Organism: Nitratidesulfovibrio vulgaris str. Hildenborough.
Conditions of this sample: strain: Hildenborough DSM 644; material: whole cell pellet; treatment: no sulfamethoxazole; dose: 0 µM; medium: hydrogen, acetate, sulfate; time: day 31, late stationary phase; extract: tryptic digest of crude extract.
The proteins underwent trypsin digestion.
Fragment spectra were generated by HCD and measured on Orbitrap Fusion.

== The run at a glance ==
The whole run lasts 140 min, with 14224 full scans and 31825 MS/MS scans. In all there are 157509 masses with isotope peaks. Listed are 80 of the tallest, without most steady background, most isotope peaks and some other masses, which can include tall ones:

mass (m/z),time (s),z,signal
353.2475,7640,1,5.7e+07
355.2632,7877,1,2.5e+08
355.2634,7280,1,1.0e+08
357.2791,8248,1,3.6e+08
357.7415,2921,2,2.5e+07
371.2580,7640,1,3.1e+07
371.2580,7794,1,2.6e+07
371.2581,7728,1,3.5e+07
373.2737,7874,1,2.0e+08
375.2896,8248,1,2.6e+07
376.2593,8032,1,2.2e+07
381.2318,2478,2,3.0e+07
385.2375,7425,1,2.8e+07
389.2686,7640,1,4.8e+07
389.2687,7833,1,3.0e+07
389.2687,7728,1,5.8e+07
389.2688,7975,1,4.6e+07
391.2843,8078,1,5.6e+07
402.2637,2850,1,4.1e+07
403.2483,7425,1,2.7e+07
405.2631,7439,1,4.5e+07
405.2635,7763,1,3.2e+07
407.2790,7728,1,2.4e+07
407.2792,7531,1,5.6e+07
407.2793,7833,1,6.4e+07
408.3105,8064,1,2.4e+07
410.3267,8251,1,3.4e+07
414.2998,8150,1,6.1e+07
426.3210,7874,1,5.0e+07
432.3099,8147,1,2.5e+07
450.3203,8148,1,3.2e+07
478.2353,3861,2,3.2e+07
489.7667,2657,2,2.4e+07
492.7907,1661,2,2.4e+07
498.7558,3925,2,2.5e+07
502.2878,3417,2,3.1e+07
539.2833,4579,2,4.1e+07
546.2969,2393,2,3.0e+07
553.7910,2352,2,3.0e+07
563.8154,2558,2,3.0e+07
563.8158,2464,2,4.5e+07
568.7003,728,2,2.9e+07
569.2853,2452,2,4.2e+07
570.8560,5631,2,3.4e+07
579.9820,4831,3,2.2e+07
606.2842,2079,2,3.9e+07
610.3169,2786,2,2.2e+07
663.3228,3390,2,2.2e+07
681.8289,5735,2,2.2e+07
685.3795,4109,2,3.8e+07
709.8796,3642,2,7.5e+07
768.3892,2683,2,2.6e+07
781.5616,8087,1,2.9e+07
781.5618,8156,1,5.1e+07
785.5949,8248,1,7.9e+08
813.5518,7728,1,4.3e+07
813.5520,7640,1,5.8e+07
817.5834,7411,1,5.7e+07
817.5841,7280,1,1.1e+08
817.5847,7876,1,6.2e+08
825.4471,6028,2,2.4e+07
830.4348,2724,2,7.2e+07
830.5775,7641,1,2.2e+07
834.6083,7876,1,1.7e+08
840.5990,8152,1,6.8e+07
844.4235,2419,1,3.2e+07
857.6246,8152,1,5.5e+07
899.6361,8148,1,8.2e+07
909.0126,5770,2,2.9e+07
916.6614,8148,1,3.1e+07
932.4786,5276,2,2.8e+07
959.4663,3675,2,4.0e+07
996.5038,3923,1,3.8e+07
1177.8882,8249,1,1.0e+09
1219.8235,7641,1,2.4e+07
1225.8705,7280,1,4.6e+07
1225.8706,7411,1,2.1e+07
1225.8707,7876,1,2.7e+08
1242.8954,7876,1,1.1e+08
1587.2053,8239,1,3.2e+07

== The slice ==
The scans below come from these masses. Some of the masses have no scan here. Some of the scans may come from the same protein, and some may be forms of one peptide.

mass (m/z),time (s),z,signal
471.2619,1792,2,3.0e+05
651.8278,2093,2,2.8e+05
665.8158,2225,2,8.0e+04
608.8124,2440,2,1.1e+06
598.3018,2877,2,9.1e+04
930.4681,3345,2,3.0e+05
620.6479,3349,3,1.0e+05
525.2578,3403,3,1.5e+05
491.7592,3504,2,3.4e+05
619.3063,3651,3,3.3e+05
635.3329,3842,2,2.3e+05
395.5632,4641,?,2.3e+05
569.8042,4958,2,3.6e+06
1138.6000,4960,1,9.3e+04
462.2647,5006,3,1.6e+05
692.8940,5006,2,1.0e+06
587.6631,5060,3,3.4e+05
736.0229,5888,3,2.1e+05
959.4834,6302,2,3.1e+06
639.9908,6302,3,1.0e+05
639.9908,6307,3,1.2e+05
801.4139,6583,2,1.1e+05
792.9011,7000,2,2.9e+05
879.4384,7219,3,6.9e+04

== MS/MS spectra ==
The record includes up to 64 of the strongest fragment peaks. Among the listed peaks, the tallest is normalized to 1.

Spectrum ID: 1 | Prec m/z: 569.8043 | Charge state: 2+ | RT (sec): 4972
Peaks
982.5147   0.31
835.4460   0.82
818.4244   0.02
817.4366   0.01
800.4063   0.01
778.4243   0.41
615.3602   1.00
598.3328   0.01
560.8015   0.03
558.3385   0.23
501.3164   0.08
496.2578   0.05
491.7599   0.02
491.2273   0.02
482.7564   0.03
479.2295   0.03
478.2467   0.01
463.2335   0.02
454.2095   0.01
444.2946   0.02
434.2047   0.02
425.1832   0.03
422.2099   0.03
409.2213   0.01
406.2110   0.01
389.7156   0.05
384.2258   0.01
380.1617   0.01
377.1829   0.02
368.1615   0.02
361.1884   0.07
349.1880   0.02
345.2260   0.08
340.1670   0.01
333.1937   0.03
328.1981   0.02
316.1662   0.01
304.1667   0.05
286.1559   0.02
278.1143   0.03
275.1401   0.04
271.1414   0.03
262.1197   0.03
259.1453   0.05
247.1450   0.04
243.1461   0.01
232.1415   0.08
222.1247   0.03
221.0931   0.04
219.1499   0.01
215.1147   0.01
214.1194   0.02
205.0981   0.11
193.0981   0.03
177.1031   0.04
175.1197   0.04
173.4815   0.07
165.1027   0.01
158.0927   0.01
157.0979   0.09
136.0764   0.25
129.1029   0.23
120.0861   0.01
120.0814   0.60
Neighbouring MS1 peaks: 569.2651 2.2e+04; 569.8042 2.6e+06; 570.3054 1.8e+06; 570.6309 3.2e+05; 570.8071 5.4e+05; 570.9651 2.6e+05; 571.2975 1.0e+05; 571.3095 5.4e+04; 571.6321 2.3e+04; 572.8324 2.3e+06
Candidate sequences:
1. GVFGYGGGVIGR (99%)
Fragment matches:
| m/z | ion |
|---|---|
| 120.0814 | immonium F |
| 129.1029 | a_2+ |
| 136.0764 | immonium Y |
| 157.0979 | b_2+ |
| 158.0927 | y_1-NH3+ |
| 175.1197 | y_1+ |
| 177.1031 | internal-FG-CO |
| 193.0981 | internal-GY-CO |
| 205.0981 | internal-FG |
| 214.1194 | internal-GGV |
| 215.1147 | y_2-NH3+ |
| 219.1499 | internal-VF-CO |
| 221.0931 | internal-GY |
| 232.1415 | y_2+ |
| 247.1450 | internal-VF |
| 271.1414 | internal-GGGV |
| 278.1143 | internal-GYG |
| 286.1559 | b_3-H2O+ |
| 304.1667 | b_3+ |
| 328.1981 | y_3-NH3+ |
| 333.1937 | a_4+ |
| 345.2260 | y_3+ |
| 361.1884 | b_4+ |
| 368.1615 | internal-FGY |
| 389.7156 | y_8++ |
| 425.1832 | internal-FGYG |
| 444.2946 | y_4+ |
| 491.7599 | y_10++ |
| 501.3164 | y_5+ |
| 558.3385 | y_6+ |
| 560.8015 | p-H2O++ |
| 598.3328 | y_7-NH3+ |
| 615.3602 | y_7+ |
| 778.4243 | y_8+ |
| 818.4244 | y_9-NH3+ |
| 835.4460 | y_9+ |
| 982.5147 | y_10+ |

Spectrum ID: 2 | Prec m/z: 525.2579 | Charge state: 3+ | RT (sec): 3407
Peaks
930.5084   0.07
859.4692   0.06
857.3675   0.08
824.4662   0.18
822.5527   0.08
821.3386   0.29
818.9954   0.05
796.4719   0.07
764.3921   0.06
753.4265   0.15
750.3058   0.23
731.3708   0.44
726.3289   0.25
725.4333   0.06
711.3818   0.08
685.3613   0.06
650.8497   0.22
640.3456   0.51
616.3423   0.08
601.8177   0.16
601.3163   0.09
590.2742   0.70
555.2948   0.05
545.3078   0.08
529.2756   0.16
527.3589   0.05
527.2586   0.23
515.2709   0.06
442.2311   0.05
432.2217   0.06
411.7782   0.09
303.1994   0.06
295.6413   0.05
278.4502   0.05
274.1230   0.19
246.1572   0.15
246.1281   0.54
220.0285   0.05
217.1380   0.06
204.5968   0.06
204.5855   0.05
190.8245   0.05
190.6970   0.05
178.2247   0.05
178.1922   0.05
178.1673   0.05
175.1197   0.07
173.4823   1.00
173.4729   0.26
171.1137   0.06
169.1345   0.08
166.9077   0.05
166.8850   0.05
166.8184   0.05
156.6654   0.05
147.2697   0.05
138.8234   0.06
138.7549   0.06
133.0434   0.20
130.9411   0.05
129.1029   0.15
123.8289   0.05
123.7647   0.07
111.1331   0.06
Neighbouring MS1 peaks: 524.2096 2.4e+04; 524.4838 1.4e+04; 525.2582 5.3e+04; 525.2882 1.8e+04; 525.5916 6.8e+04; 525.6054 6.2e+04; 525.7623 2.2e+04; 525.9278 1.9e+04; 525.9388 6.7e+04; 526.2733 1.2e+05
Candidate sequences:
1. SRGPEIIAC(cam)PTC(cam)GR (90%)
Fragment matches:
| m/z | ion |
|---|---|
| 133.0434 | immonium C(cam) |
| 175.1197 | y_1+ |
| 295.6413 | y_5++ |
| 527.2586 | b_5+ |
| 590.2742 | y_5+ |
| 640.3456 | b_6+ |
| 725.4333 | a_7+ |
| 750.3058 | y_6+ |
| 753.4265 | b_7+ |
| 796.4719 | a_8+ |
| 821.3386 | y_7+ |
| 824.4662 | b_8+ |

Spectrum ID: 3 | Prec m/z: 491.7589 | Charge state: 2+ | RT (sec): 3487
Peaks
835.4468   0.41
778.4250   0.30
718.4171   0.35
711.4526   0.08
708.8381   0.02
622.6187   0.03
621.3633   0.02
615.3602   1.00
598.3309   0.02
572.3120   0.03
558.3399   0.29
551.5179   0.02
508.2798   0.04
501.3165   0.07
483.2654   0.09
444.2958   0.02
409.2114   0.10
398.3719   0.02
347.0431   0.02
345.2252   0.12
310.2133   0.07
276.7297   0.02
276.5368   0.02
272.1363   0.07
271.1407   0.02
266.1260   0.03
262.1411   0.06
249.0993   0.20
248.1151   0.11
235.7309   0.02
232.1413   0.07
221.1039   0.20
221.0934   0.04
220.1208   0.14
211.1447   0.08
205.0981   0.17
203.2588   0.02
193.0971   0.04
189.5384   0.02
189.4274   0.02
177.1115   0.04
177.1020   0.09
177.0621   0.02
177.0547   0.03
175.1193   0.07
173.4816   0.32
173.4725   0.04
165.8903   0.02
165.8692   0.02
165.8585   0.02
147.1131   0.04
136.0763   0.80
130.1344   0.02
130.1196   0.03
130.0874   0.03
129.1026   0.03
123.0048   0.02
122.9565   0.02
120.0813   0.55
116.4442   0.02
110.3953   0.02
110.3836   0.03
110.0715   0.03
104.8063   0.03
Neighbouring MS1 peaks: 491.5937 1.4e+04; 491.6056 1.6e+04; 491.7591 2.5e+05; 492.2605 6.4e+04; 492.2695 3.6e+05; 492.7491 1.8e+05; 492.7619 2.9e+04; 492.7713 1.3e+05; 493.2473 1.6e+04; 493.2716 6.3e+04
Relative to scan 1, the neutral mass is about 156.09 Da lighter. Shared peaks include scan 1's y_2+, y_3+, y_4+, y_5+, y_6+, y_7+, y_8+ and y_9+. Moved by the same mass: that scan's b_4+ to 205.0981 (b_2+ here).
Candidate sequences:
1. FGYGGGVIGR (99%)
Fragment matches:
| m/z | ion |
|---|---|
| 120.0813 | immonium F |
| 136.0763 | immonium Y |
| 175.1193 | y_1+ |
| 177.1020 | a_2+ |
| 193.0971 | internal-GY-CO |
| 205.0981 | b_2+ |
| 221.0934 | internal-GY |
| 232.1413 | y_2+ |
| 271.1407 | internal-GGGV |
| 345.2252 | y_3+ |
| 444.2958 | y_4+ |
| 501.3165 | y_5+ |
| 558.3399 | y_6+ |
| 598.3309 | y_7-NH3+ |
| 615.3602 | y_7+ |
| 778.4250 | y_8+ |
| 835.4468 | y_9+ |

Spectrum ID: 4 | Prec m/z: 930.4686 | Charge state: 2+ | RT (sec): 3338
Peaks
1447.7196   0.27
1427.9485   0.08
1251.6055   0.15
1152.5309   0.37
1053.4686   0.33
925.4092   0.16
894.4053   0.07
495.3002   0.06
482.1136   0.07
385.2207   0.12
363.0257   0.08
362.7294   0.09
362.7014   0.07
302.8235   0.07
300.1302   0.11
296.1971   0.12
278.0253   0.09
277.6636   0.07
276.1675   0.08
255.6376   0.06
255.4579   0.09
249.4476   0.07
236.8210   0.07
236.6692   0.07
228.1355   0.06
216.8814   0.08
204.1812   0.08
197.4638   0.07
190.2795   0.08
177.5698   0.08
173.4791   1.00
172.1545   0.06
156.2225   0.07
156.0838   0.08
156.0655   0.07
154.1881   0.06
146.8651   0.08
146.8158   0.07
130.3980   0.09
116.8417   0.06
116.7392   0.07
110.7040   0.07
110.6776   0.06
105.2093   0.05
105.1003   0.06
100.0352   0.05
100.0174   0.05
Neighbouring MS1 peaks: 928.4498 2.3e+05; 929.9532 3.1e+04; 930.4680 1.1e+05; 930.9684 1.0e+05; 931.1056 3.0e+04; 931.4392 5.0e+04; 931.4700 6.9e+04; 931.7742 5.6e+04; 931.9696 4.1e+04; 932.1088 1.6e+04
Candidate sequences:
1. IGGANPVVVQSMTNTDTR (90%)
Fragment matches:
| m/z | ion |
|---|---|
| 228.1355 | b_3+ |
| 276.1675 | y_2+ |
| 296.1971 | internal-PVV |
| 300.1302 | internal-GGAN |
| 925.4092 | y_8+ |
| 1053.4686 | y_9+ |
| 1152.5309 | y_10+ |
| 1251.6055 | y_11+ |
| 1447.7196 | y_13+ |

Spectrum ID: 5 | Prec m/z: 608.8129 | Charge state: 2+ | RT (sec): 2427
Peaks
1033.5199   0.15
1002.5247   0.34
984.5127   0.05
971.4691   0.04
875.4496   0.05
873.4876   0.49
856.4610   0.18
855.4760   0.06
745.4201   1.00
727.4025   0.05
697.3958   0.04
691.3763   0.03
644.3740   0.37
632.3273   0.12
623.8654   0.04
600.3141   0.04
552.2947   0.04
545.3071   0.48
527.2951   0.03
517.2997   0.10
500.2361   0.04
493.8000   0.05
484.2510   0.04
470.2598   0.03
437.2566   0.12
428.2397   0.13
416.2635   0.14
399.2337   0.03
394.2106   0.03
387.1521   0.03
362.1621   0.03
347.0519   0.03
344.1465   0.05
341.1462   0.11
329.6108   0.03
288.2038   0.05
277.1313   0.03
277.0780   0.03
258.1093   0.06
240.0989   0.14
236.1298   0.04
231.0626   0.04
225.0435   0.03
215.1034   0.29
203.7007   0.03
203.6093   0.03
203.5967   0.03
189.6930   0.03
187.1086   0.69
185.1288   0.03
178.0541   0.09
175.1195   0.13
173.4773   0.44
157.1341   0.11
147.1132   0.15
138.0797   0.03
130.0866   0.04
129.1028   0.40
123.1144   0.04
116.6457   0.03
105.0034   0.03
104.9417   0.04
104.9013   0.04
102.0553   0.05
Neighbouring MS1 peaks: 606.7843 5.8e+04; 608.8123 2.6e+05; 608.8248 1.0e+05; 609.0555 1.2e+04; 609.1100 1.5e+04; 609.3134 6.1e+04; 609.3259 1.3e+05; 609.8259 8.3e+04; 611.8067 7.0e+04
Candidate sequences:
1. DVEQTVEQIR (99%)
Fragment matches:
| m/z | ion |
|---|---|
| 102.0553 | immonium E |
| 175.1195 | y_1+ |
| 187.1086 | a_2+ |
| 215.1034 | b_2+ |
| 240.0989 | internal-EQ-H2O |
| 258.1093 | internal-EQ |
| 288.2038 | y_2+ |
| 344.1465 | b_3+ |
| 399.2337 | y_3-NH3+ |
| 416.2635 | y_3+ |
| 428.2397 | y_7-H2O++ |
| 470.2598 | internal-VEQI |
| 527.2951 | y_4-H2O+ |
| 545.3071 | y_4+ |
| 644.3740 | y_5+ |
| 745.4201 | y_6+ |
| 855.4760 | y_7-H2O+ |
| 856.4610 | y_7-NH3+ |
| 873.4876 | y_7+ |
| 984.5127 | y_8-H2O+ |
| 1002.5247 | y_8+ |

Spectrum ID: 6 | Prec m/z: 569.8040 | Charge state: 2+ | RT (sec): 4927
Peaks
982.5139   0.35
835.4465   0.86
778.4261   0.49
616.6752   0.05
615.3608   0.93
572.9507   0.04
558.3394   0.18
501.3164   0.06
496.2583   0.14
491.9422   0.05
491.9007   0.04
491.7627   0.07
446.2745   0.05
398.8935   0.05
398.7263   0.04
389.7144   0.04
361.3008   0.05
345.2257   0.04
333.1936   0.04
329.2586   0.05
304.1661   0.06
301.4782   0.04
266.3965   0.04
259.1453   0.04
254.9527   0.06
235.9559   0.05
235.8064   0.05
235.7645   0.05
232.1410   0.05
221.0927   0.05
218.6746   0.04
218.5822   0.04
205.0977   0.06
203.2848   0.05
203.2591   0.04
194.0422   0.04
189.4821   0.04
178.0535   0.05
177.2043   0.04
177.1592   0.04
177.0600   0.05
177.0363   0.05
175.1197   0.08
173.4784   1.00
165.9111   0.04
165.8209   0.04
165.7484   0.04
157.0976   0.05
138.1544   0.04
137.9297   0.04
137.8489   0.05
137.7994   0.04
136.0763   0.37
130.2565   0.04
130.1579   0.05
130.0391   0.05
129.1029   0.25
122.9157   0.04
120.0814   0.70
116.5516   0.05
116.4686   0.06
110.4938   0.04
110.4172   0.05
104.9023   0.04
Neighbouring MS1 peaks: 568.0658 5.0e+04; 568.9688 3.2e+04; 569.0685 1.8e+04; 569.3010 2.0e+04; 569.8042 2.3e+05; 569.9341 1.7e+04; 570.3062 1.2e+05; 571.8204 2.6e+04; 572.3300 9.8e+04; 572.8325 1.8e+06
The same precursor as scan 1. Recurring here: that scan's y_5+, y_6+, y_7+, y_8+, y_8++, y_9+, y_10+ and y_10++.
Candidate sequences:
1. GVFGYGGGVIGR (99%)
Fragment matches:
| m/z | ion |
|---|---|
| 120.0814 | immonium F |
| 129.1029 | a_2+ |
| 136.0763 | immonium Y |
| 157.0976 | b_2+ |
| 175.1197 | y_1+ |
| 205.0977 | internal-FG |
| 221.0927 | internal-GY |
| 232.1410 | y_2+ |
| 304.1661 | b_3+ |
| 345.2257 | y_3+ |
| 389.7144 | y_8++ |
| 491.7627 | y_10++ |
| 501.3164 | y_5+ |
| 558.3394 | y_6+ |
| 615.3608 | y_7+ |
| 778.4261 | y_8+ |
| 835.4465 | y_9+ |
| 982.5139 | y_10+ |

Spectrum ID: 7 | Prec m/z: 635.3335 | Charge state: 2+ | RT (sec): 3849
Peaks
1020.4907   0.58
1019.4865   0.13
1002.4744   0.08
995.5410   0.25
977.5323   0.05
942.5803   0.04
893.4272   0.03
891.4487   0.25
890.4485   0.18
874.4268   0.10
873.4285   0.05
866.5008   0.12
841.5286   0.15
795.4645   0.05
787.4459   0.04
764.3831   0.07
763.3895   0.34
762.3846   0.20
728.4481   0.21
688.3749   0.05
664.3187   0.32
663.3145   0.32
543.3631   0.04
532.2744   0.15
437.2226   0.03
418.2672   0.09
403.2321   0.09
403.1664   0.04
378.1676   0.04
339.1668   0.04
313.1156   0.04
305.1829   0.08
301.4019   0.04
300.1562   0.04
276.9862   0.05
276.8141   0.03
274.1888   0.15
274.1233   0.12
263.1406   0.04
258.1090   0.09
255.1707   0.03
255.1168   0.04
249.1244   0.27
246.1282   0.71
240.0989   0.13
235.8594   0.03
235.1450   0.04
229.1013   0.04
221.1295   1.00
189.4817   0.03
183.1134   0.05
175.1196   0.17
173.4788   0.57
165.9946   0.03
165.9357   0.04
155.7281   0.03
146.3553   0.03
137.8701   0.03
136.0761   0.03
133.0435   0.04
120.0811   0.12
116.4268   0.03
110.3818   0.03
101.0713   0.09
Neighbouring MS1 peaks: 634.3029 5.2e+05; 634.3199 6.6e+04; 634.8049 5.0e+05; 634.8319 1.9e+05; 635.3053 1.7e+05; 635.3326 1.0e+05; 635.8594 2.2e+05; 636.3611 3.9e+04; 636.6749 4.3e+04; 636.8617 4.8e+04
Candidate sequences:
1. C(cam)IEAYTLLSAK selected as M+1 (75%)
Fragment matches:
| m/z | ion |
|---|---|
| 133.0435 | a_1+ |
| 136.0761 | immonium Y |
| 246.1282 | a_2+ |
| 274.1233 | b_2+ |
| 305.1829 | y_3+ |
| 403.1664 | b_3+ |
| 418.2672 | y_4+ |
| 795.4645 | y_7+ |
| 866.5008 | y_8+ |
| 977.5323 | y_9-H2O+ |
| 995.5410 | y_9+ |

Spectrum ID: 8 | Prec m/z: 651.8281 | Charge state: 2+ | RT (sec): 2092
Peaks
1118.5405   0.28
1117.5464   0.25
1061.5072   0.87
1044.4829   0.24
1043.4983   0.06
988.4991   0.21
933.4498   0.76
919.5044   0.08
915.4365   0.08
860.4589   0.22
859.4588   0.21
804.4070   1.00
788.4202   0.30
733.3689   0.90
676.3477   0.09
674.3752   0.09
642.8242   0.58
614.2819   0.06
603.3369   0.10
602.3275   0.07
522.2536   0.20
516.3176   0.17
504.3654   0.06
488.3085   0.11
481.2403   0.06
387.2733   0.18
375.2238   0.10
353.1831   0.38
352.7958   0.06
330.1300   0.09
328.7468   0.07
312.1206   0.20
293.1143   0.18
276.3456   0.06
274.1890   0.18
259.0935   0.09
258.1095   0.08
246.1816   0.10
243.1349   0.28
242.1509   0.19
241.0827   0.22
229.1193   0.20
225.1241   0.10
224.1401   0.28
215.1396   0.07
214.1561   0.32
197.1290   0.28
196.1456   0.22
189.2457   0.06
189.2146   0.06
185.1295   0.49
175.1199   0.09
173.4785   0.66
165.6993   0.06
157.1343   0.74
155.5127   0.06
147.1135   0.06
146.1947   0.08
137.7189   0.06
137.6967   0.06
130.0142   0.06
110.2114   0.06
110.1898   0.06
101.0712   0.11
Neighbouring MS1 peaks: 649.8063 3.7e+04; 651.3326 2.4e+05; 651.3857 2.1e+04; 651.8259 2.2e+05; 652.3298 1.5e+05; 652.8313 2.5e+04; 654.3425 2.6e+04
Candidate sequences:
1. QLQEAGC(cam)EIVR (99%)
Fragment matches:
| m/z | ion |
|---|---|
| 101.0712 | a_1+ |
| 175.1199 | y_1+ |
| 214.1561 | a_2+ |
| 215.1396 | internal-EI-CO |
| 224.1401 | b_2-H2O+ |
| 225.1241 | b_2-NH3+ |
| 242.1509 | b_2+ |
| 243.1349 | internal-EI |
| 258.1095 | internal-QE |
| 274.1890 | y_2+ |
| 353.1831 | b_3-NH3+ |
| 387.2733 | y_3+ |
| 481.2403 | b_4-H2O+ |
| 516.3176 | y_4+ |
| 522.2536 | y_9-H2O++ |
| 642.8242 | p-H2O++ |
| 676.3477 | y_5+ |
| 733.3689 | y_6+ |
| 804.4070 | y_7+ |
| 915.4365 | y_8-H2O+ |
| 933.4498 | y_8+ |
| 1043.4983 | y_9-H2O+ |
| 1044.4829 | y_9-NH3+ |
| 1061.5072 | y_9+ |

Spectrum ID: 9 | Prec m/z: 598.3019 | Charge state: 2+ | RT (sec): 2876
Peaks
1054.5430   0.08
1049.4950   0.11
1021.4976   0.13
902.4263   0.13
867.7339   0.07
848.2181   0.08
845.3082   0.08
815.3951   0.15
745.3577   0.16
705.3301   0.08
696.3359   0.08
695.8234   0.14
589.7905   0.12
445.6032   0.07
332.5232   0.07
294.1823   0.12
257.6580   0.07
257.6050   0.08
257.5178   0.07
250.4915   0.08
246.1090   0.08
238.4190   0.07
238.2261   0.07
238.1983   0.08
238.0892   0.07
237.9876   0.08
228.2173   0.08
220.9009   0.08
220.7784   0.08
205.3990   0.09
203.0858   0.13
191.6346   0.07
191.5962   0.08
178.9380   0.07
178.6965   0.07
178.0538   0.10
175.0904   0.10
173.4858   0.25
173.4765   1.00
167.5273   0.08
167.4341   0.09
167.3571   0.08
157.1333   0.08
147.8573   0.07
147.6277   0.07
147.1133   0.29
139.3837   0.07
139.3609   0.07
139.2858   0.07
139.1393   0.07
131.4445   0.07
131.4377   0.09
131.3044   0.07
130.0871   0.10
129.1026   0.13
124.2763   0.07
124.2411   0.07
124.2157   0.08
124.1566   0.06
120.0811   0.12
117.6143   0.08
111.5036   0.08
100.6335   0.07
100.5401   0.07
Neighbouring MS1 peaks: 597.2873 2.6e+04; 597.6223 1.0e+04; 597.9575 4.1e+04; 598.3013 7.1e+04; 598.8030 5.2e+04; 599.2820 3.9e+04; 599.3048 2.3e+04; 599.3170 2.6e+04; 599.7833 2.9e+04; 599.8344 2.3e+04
Candidate sequences:
1. RLEGETESFK (60%)
Fragment matches:
| m/z | ion |
|---|---|
| 120.0811 | immonium F |
| 129.1026 | y_1-H2O+ |
| 130.0871 | y_1-NH3+ |
| 147.1133 | y_1+ |
| 294.1823 | y_2+ |
| 589.7905 | p-NH3++ |
| 815.3951 | b_7+ |
| 902.4263 | b_8+ |
| 1021.4976 | y_9-H2O+ |
| 1049.4950 | b_9+ |

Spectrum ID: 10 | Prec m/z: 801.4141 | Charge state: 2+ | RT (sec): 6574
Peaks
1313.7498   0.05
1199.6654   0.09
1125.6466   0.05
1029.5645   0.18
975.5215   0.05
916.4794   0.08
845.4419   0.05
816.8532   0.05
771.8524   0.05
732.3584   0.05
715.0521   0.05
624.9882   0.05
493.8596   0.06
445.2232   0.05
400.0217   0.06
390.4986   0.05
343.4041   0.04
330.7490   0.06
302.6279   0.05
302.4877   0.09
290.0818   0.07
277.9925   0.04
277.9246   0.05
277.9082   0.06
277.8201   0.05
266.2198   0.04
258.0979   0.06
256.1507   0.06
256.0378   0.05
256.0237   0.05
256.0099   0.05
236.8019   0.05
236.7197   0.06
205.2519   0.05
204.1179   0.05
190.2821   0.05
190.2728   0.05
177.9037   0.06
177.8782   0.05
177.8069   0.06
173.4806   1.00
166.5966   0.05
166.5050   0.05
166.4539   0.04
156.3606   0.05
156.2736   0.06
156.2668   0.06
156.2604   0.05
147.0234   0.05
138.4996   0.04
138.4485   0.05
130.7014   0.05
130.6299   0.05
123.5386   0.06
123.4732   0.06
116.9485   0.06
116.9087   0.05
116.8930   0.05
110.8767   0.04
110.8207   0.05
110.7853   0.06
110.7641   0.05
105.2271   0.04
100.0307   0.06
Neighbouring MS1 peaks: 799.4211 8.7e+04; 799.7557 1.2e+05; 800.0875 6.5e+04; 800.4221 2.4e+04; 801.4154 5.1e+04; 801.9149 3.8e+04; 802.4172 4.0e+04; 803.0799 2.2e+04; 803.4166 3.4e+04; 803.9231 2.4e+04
Candidate sequences:
1. C(cam)EIGLIALAEEVER (90%)
Fragment matches:
| m/z | ion |
|---|---|
| 290.0818 | b_2+ |
| 732.3584 | y_6+ |
| 845.4419 | y_7+ |
| 916.4794 | y_8+ |
| 1029.5645 | y_9+ |
| 1199.6654 | y_11+ |

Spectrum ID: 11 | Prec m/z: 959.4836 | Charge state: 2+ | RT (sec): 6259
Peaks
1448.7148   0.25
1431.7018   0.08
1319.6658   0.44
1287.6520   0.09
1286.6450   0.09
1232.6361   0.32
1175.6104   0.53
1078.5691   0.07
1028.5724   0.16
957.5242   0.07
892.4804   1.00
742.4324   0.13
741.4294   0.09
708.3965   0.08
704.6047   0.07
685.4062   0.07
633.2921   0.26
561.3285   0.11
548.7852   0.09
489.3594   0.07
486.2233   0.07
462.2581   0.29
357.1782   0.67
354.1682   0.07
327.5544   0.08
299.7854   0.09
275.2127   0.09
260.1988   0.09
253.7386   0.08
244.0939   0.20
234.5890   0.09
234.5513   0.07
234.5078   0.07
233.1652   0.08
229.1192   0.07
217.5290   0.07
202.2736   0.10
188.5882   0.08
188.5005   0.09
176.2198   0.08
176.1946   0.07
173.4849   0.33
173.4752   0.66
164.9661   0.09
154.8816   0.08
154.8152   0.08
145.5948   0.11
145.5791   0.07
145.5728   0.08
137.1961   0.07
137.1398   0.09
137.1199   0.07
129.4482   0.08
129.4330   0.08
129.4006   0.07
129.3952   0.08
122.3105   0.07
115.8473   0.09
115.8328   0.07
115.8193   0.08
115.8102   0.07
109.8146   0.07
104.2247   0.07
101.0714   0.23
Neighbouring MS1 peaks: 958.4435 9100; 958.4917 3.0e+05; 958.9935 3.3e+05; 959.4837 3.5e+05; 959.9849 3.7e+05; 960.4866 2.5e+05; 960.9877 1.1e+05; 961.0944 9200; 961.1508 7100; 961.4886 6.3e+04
Candidate sequences:
1. LDQLESGPWPSFVSDIK (99%)
Fragment matches:
| m/z | ion |
|---|---|
| 101.0714 | immonium Q |
| 229.1192 | b_2+ |
| 244.0939 | internal-DQ |
| 260.1988 | y_2+ |
| 357.1782 | b_3+ |
| 462.2581 | y_4+ |
| 486.2233 | internal-DQLE |
| 561.3285 | y_5+ |
| 633.2921 | internal-PSFVSD |
| 708.3965 | y_6+ |
| 892.4804 | y_8+ |
| 1078.5691 | y_9+ |
| 1175.6104 | y_10+ |
| 1232.6361 | y_11+ |
| 1319.6658 | y_12+ |
| 1448.7148 | y_13+ |

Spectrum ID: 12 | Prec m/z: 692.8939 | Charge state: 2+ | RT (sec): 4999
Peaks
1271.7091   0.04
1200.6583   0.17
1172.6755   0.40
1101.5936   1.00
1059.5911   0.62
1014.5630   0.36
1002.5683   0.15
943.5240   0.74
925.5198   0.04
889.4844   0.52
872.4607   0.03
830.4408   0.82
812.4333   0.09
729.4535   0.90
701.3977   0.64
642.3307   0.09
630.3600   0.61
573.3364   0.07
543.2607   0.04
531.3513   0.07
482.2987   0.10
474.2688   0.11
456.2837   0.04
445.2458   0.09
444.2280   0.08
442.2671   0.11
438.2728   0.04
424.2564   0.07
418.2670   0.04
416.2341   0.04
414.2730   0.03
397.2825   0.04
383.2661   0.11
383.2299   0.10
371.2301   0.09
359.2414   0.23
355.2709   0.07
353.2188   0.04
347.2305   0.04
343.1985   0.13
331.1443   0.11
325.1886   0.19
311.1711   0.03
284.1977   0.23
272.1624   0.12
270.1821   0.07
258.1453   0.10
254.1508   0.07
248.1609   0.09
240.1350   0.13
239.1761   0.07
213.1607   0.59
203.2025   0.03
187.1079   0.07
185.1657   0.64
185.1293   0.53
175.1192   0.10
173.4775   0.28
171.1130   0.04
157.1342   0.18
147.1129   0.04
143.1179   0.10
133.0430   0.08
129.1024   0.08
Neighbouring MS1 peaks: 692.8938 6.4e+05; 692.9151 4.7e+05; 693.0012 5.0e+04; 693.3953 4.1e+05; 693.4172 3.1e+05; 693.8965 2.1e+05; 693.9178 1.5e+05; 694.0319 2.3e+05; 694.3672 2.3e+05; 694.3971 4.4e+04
Candidate sequences:
1. LAVSALEAGVDALR (99%)
Fragment matches:
| m/z | ion |
|---|---|
| 143.1179 | internal-AV-CO |
| 157.1342 | a_2+ |
| 171.1130 | internal-AV |
| 175.1192 | y_1+ |
| 185.1293 | b_2+ |
| 187.1079 | internal-VS |
| 240.1350 | internal-AVS-H2O |
| 254.1508 | internal-SAL-H2O |
| 258.1453 | internal-AVS |
| 272.1624 | internal-SAL |
| 284.1977 | b_3+ |
| 353.2188 | b_4-H2O+ |
| 359.2414 | y_3+ |
| 371.2301 | b_4+ |
| 414.2730 | a_5+ |
| 424.2564 | b_5-H2O+ |
| 442.2671 | b_5+ |
| 474.2688 | y_4+ |
| 573.3364 | y_5+ |
| 630.3600 | y_6+ |
| 701.3977 | y_7+ |
| 812.4333 | y_8-H2O+ |
| 830.4408 | y_8+ |
| 925.5198 | y_9-H2O+ |
| 943.5240 | y_9+ |
| 1014.5630 | y_10+ |
| 1101.5936 | y_11+ |
| 1200.6583 | y_12+ |
| 1271.7091 | y_13+ |
Likely interfering peptide: LVLGLC(cam)PTLAVTK, charge 2, m/z 692.92; its peaks: y_1+ 147.1129, b_2+ 213.1607, y_2+ 248.1609, y_3+ 347.2305, b_4+ 383.2661, y_4+ 418.2670, y_5+ 531.3513, y_7+ 729.4535, y_8+ 889.4844, y_9+ 1002.5683, y_10+ 1059.5911, y_11+ 1172.6755

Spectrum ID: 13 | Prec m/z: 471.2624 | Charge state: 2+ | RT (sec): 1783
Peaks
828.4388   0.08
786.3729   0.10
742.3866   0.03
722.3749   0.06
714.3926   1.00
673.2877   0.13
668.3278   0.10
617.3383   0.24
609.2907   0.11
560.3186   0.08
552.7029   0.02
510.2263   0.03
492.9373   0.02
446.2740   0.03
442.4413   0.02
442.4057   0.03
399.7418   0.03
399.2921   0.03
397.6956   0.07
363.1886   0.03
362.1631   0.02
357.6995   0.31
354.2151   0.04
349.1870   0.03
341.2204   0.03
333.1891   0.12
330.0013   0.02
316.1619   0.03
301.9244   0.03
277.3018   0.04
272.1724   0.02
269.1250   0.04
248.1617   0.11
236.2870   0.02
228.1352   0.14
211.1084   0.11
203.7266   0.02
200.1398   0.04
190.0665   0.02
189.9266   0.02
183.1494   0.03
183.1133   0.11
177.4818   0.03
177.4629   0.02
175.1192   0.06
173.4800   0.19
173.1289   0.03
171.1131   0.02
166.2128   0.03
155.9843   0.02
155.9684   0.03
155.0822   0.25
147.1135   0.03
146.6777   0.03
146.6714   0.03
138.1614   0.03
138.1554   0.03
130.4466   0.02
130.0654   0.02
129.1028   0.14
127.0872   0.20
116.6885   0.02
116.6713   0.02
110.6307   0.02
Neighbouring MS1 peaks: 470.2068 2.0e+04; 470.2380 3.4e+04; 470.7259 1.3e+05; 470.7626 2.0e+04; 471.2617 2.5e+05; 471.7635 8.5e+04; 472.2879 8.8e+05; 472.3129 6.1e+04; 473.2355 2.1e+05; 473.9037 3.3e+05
Candidate sequences:
1. INPGNIGTR (99%)
Fragment matches:
| m/z | ion |
|---|---|
| 171.1131 | internal-IG |
| 175.1192 | y_1+ |
| 200.1398 | a_2+ |
| 211.1084 | b_2-NH3+ |
| 228.1352 | b_2+ |
| 269.1250 | internal-NPG |
| 316.1619 | y_3-NH3+ |
| 333.1891 | y_3+ |
| 349.1870 | y_7-NH3++ |
| 357.6995 | y_7++ |
| 446.2740 | y_4+ |
| 560.3186 | y_5+ |
| 617.3383 | y_6+ |
| 714.3926 | y_7+ |
| 828.4388 | y_8+ |
Likely interfering peptide: GPIYM(ox)DTK, charge 2, m/z 470.73; its peaks: y_1+ 147.1135, b_2+ 155.0822, y_2+ 248.1617, y_3+ 363.1886, y_4+ 510.2263, y_5+ 673.2877, y_6+ 786.3729

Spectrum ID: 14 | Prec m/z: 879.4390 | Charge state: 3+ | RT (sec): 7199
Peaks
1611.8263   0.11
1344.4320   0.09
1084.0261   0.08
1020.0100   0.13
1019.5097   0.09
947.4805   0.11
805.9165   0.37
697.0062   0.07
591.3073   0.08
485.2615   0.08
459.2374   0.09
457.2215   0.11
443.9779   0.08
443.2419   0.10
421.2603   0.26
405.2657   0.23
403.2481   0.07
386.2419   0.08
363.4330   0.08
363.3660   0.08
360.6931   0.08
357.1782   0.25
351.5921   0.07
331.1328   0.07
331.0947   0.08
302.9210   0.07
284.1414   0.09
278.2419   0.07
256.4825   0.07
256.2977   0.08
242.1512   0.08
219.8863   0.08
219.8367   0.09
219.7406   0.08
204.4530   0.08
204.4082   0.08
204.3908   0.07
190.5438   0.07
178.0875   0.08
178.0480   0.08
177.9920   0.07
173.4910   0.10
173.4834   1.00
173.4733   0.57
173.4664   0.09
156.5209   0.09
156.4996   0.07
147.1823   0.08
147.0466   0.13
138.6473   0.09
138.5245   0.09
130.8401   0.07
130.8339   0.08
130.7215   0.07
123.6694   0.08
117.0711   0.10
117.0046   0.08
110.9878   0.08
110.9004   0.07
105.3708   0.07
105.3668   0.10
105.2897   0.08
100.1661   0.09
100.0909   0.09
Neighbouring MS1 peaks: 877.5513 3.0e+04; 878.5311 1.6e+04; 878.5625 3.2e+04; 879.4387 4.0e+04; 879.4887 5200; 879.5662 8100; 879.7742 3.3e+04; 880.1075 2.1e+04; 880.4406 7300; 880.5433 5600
Candidate sequences:
1. LDQLESGPWPSFVSDIKQEAAYR (60%)
Fragment matches:
| m/z | ion |
|---|---|
| 357.1782 | b_3+ |
| 805.9165 | y_14++ |
| 947.4805 | y_16++ |
| 1019.5097 | y_18++ |
| 1020.0100 | y_18++ 13C |
| 1084.0261 | y_19++ |

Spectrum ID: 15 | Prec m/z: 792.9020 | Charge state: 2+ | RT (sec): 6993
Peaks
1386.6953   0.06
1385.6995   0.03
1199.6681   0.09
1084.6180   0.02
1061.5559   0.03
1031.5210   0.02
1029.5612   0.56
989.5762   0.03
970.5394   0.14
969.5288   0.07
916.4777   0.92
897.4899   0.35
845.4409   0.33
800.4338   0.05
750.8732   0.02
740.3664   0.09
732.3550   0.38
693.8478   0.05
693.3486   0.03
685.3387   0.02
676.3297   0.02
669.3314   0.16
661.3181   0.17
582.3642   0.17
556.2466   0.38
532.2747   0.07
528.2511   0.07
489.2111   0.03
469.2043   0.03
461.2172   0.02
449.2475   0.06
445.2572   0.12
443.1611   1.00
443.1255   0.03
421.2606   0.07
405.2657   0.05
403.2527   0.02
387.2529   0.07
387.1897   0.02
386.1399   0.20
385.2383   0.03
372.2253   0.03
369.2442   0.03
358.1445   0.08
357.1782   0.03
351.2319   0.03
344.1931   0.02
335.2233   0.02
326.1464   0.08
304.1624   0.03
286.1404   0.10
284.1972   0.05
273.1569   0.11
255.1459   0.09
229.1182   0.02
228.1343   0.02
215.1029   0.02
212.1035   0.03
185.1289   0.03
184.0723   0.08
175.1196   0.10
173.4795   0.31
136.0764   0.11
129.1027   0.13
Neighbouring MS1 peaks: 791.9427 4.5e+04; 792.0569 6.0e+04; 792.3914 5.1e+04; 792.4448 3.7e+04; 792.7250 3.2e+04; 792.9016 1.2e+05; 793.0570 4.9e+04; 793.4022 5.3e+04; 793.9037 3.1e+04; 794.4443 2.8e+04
Against scan 10, the neutral mass is about 17.02 Da lighter. Shared peaks include scan 10's y_6+, y_7+, y_8+, y_9+ and y_11+.
Candidate sequences:
1. C(pyrocam)EIGLIALAEEVER (70%)
Fragment matches:
| m/z | ion |
|---|---|
| 175.1196 | y_1+ |
| 185.1289 | internal-IA |
| 229.1182 | internal-EV |
| 284.1972 | internal-IGL |
| 304.1624 | y_2+ |
| 358.1445 | a_3+ |
| 386.1399 | b_3+ |
| 443.1611 | b_4+ |
| 528.2511 | a_5+ |
| 532.2747 | y_4+ |
| 556.2466 | b_5+ |
| 661.3181 | y_5+ |
| 669.3314 | b_6+ |
| 732.3550 | y_6+ |
| 740.3664 | b_7+ |
| 845.4409 | y_7+ |
| 916.4777 | y_8+ |
| 1029.5612 | y_9+ |
| 1199.6681 | y_11+ |

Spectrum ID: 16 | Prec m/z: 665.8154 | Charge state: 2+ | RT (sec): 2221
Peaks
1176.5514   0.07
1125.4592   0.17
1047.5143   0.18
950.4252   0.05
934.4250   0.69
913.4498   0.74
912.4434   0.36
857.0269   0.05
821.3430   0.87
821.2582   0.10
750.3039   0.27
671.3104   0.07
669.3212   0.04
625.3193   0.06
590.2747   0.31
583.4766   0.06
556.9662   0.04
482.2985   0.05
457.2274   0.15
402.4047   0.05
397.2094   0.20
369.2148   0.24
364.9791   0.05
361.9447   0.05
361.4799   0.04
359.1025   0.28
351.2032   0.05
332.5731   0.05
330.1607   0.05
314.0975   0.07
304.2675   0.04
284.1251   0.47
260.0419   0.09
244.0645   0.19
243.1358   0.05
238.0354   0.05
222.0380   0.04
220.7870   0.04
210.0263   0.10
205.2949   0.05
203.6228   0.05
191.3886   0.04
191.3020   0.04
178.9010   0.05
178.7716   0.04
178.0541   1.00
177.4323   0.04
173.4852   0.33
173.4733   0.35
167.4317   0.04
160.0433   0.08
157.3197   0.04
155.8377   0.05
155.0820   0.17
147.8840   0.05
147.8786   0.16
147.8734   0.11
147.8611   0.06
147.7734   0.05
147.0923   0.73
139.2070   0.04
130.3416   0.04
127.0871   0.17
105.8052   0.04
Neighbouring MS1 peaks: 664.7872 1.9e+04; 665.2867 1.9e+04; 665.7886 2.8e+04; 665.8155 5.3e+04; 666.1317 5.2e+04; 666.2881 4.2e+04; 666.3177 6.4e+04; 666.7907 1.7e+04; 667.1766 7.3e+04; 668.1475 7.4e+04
Relative to scan 2, this peptide measures about 243.14 Da lighter. The peaks in common include scan 2's y_5+, y_6+ and y_7+. Shifted by that mass: scan 2's b_5+ to 284.1251 (b_3+ here), b_6+ to 397.2094 (b_4+ here).
Candidate sequences:
1. GPEIIAC(cam)PTC(cam)GR (99%)
Fragment matches:
| m/z | ion |
|---|---|
| 127.0871 | a_2+ |
| 155.0820 | b_2+ |
| 284.1251 | b_3+ |
| 369.2148 | a_4+ |
| 397.2094 | b_4+ |
| 590.2747 | y_5+ |
| 750.3039 | y_6+ |
| 821.3430 | y_7+ |
| 934.4250 | y_8+ |
| 1047.5143 | y_9+ |
| 1176.5514 | y_10+ |

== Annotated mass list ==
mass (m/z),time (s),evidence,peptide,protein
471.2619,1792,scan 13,INPGNIGTR,ispG
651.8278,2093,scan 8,QLQEAGC(cam)EIVR,ispG
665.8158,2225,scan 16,GPEIIAC(cam)PTC(cam)GR,ispG
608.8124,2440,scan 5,DVEQTVEQIR,ispG
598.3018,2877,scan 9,RLEGETESFK (uncertain),"ispG, if the peptide is right"
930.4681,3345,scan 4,IGGANPVVVQSMTNTDTR,ispG
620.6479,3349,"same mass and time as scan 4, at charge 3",IGGANPVVVQSMTNTDTR,ispG
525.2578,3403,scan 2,SRGPEIIAC(cam)PTC(cam)GR,ispG
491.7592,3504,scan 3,FGYGGGVIGR,dsvA
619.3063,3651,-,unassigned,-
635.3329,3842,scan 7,C(cam)IEAYTLLSAK selected as M+1 (uncertain),"ispG, if the peptide is right"
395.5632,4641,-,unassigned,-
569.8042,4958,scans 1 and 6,GVFGYGGGVIGR,dsvA
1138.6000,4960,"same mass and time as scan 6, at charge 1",GVFGYGGGVIGR,dsvA
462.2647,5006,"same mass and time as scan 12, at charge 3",LAVSALEAGVDALR,ispG
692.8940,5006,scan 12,LAVSALEAGVDALR,ispG
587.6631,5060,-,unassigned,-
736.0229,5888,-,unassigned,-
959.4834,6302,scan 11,LDQLESGPWPSFVSDIK,dsvA
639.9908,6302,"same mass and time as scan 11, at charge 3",LDQLESGPWPSFVSDIK,dsvA
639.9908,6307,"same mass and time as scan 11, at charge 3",LDQLESGPWPSFVSDIK,dsvA
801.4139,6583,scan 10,C(cam)EIGLIALAEEVER,ispG
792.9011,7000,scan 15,C(pyrocam)EIGLIALAEEVER (uncertain),"ispG, if the peptide is right"
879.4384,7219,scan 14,LDQLESGPWPSFVSDIKQEAAYR (uncertain),"dsvA, if the peptide is right"

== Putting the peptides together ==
- Scans 1, 3, 6 and 11: 3 peptides of Sulfite reductase, dissimilatory-type subunit alpha (dsvA, P45574). These scans cover residues 9-25 and 72-83 of its 437 residues. Scan 14 may belong here too.
- Scans 2, 4, 5, 8, 10, 12, 13 and 16: 8 peptides of 4-hydroxy-3-methylbut-2-en-1-yl diphosphate synthase (flavodoxin) (ispG, Q72CD9). These scans cover residues 41-79, 112-134 and 281-308 of its 386 residues. Scans 7, 9 and 15 may belong here too.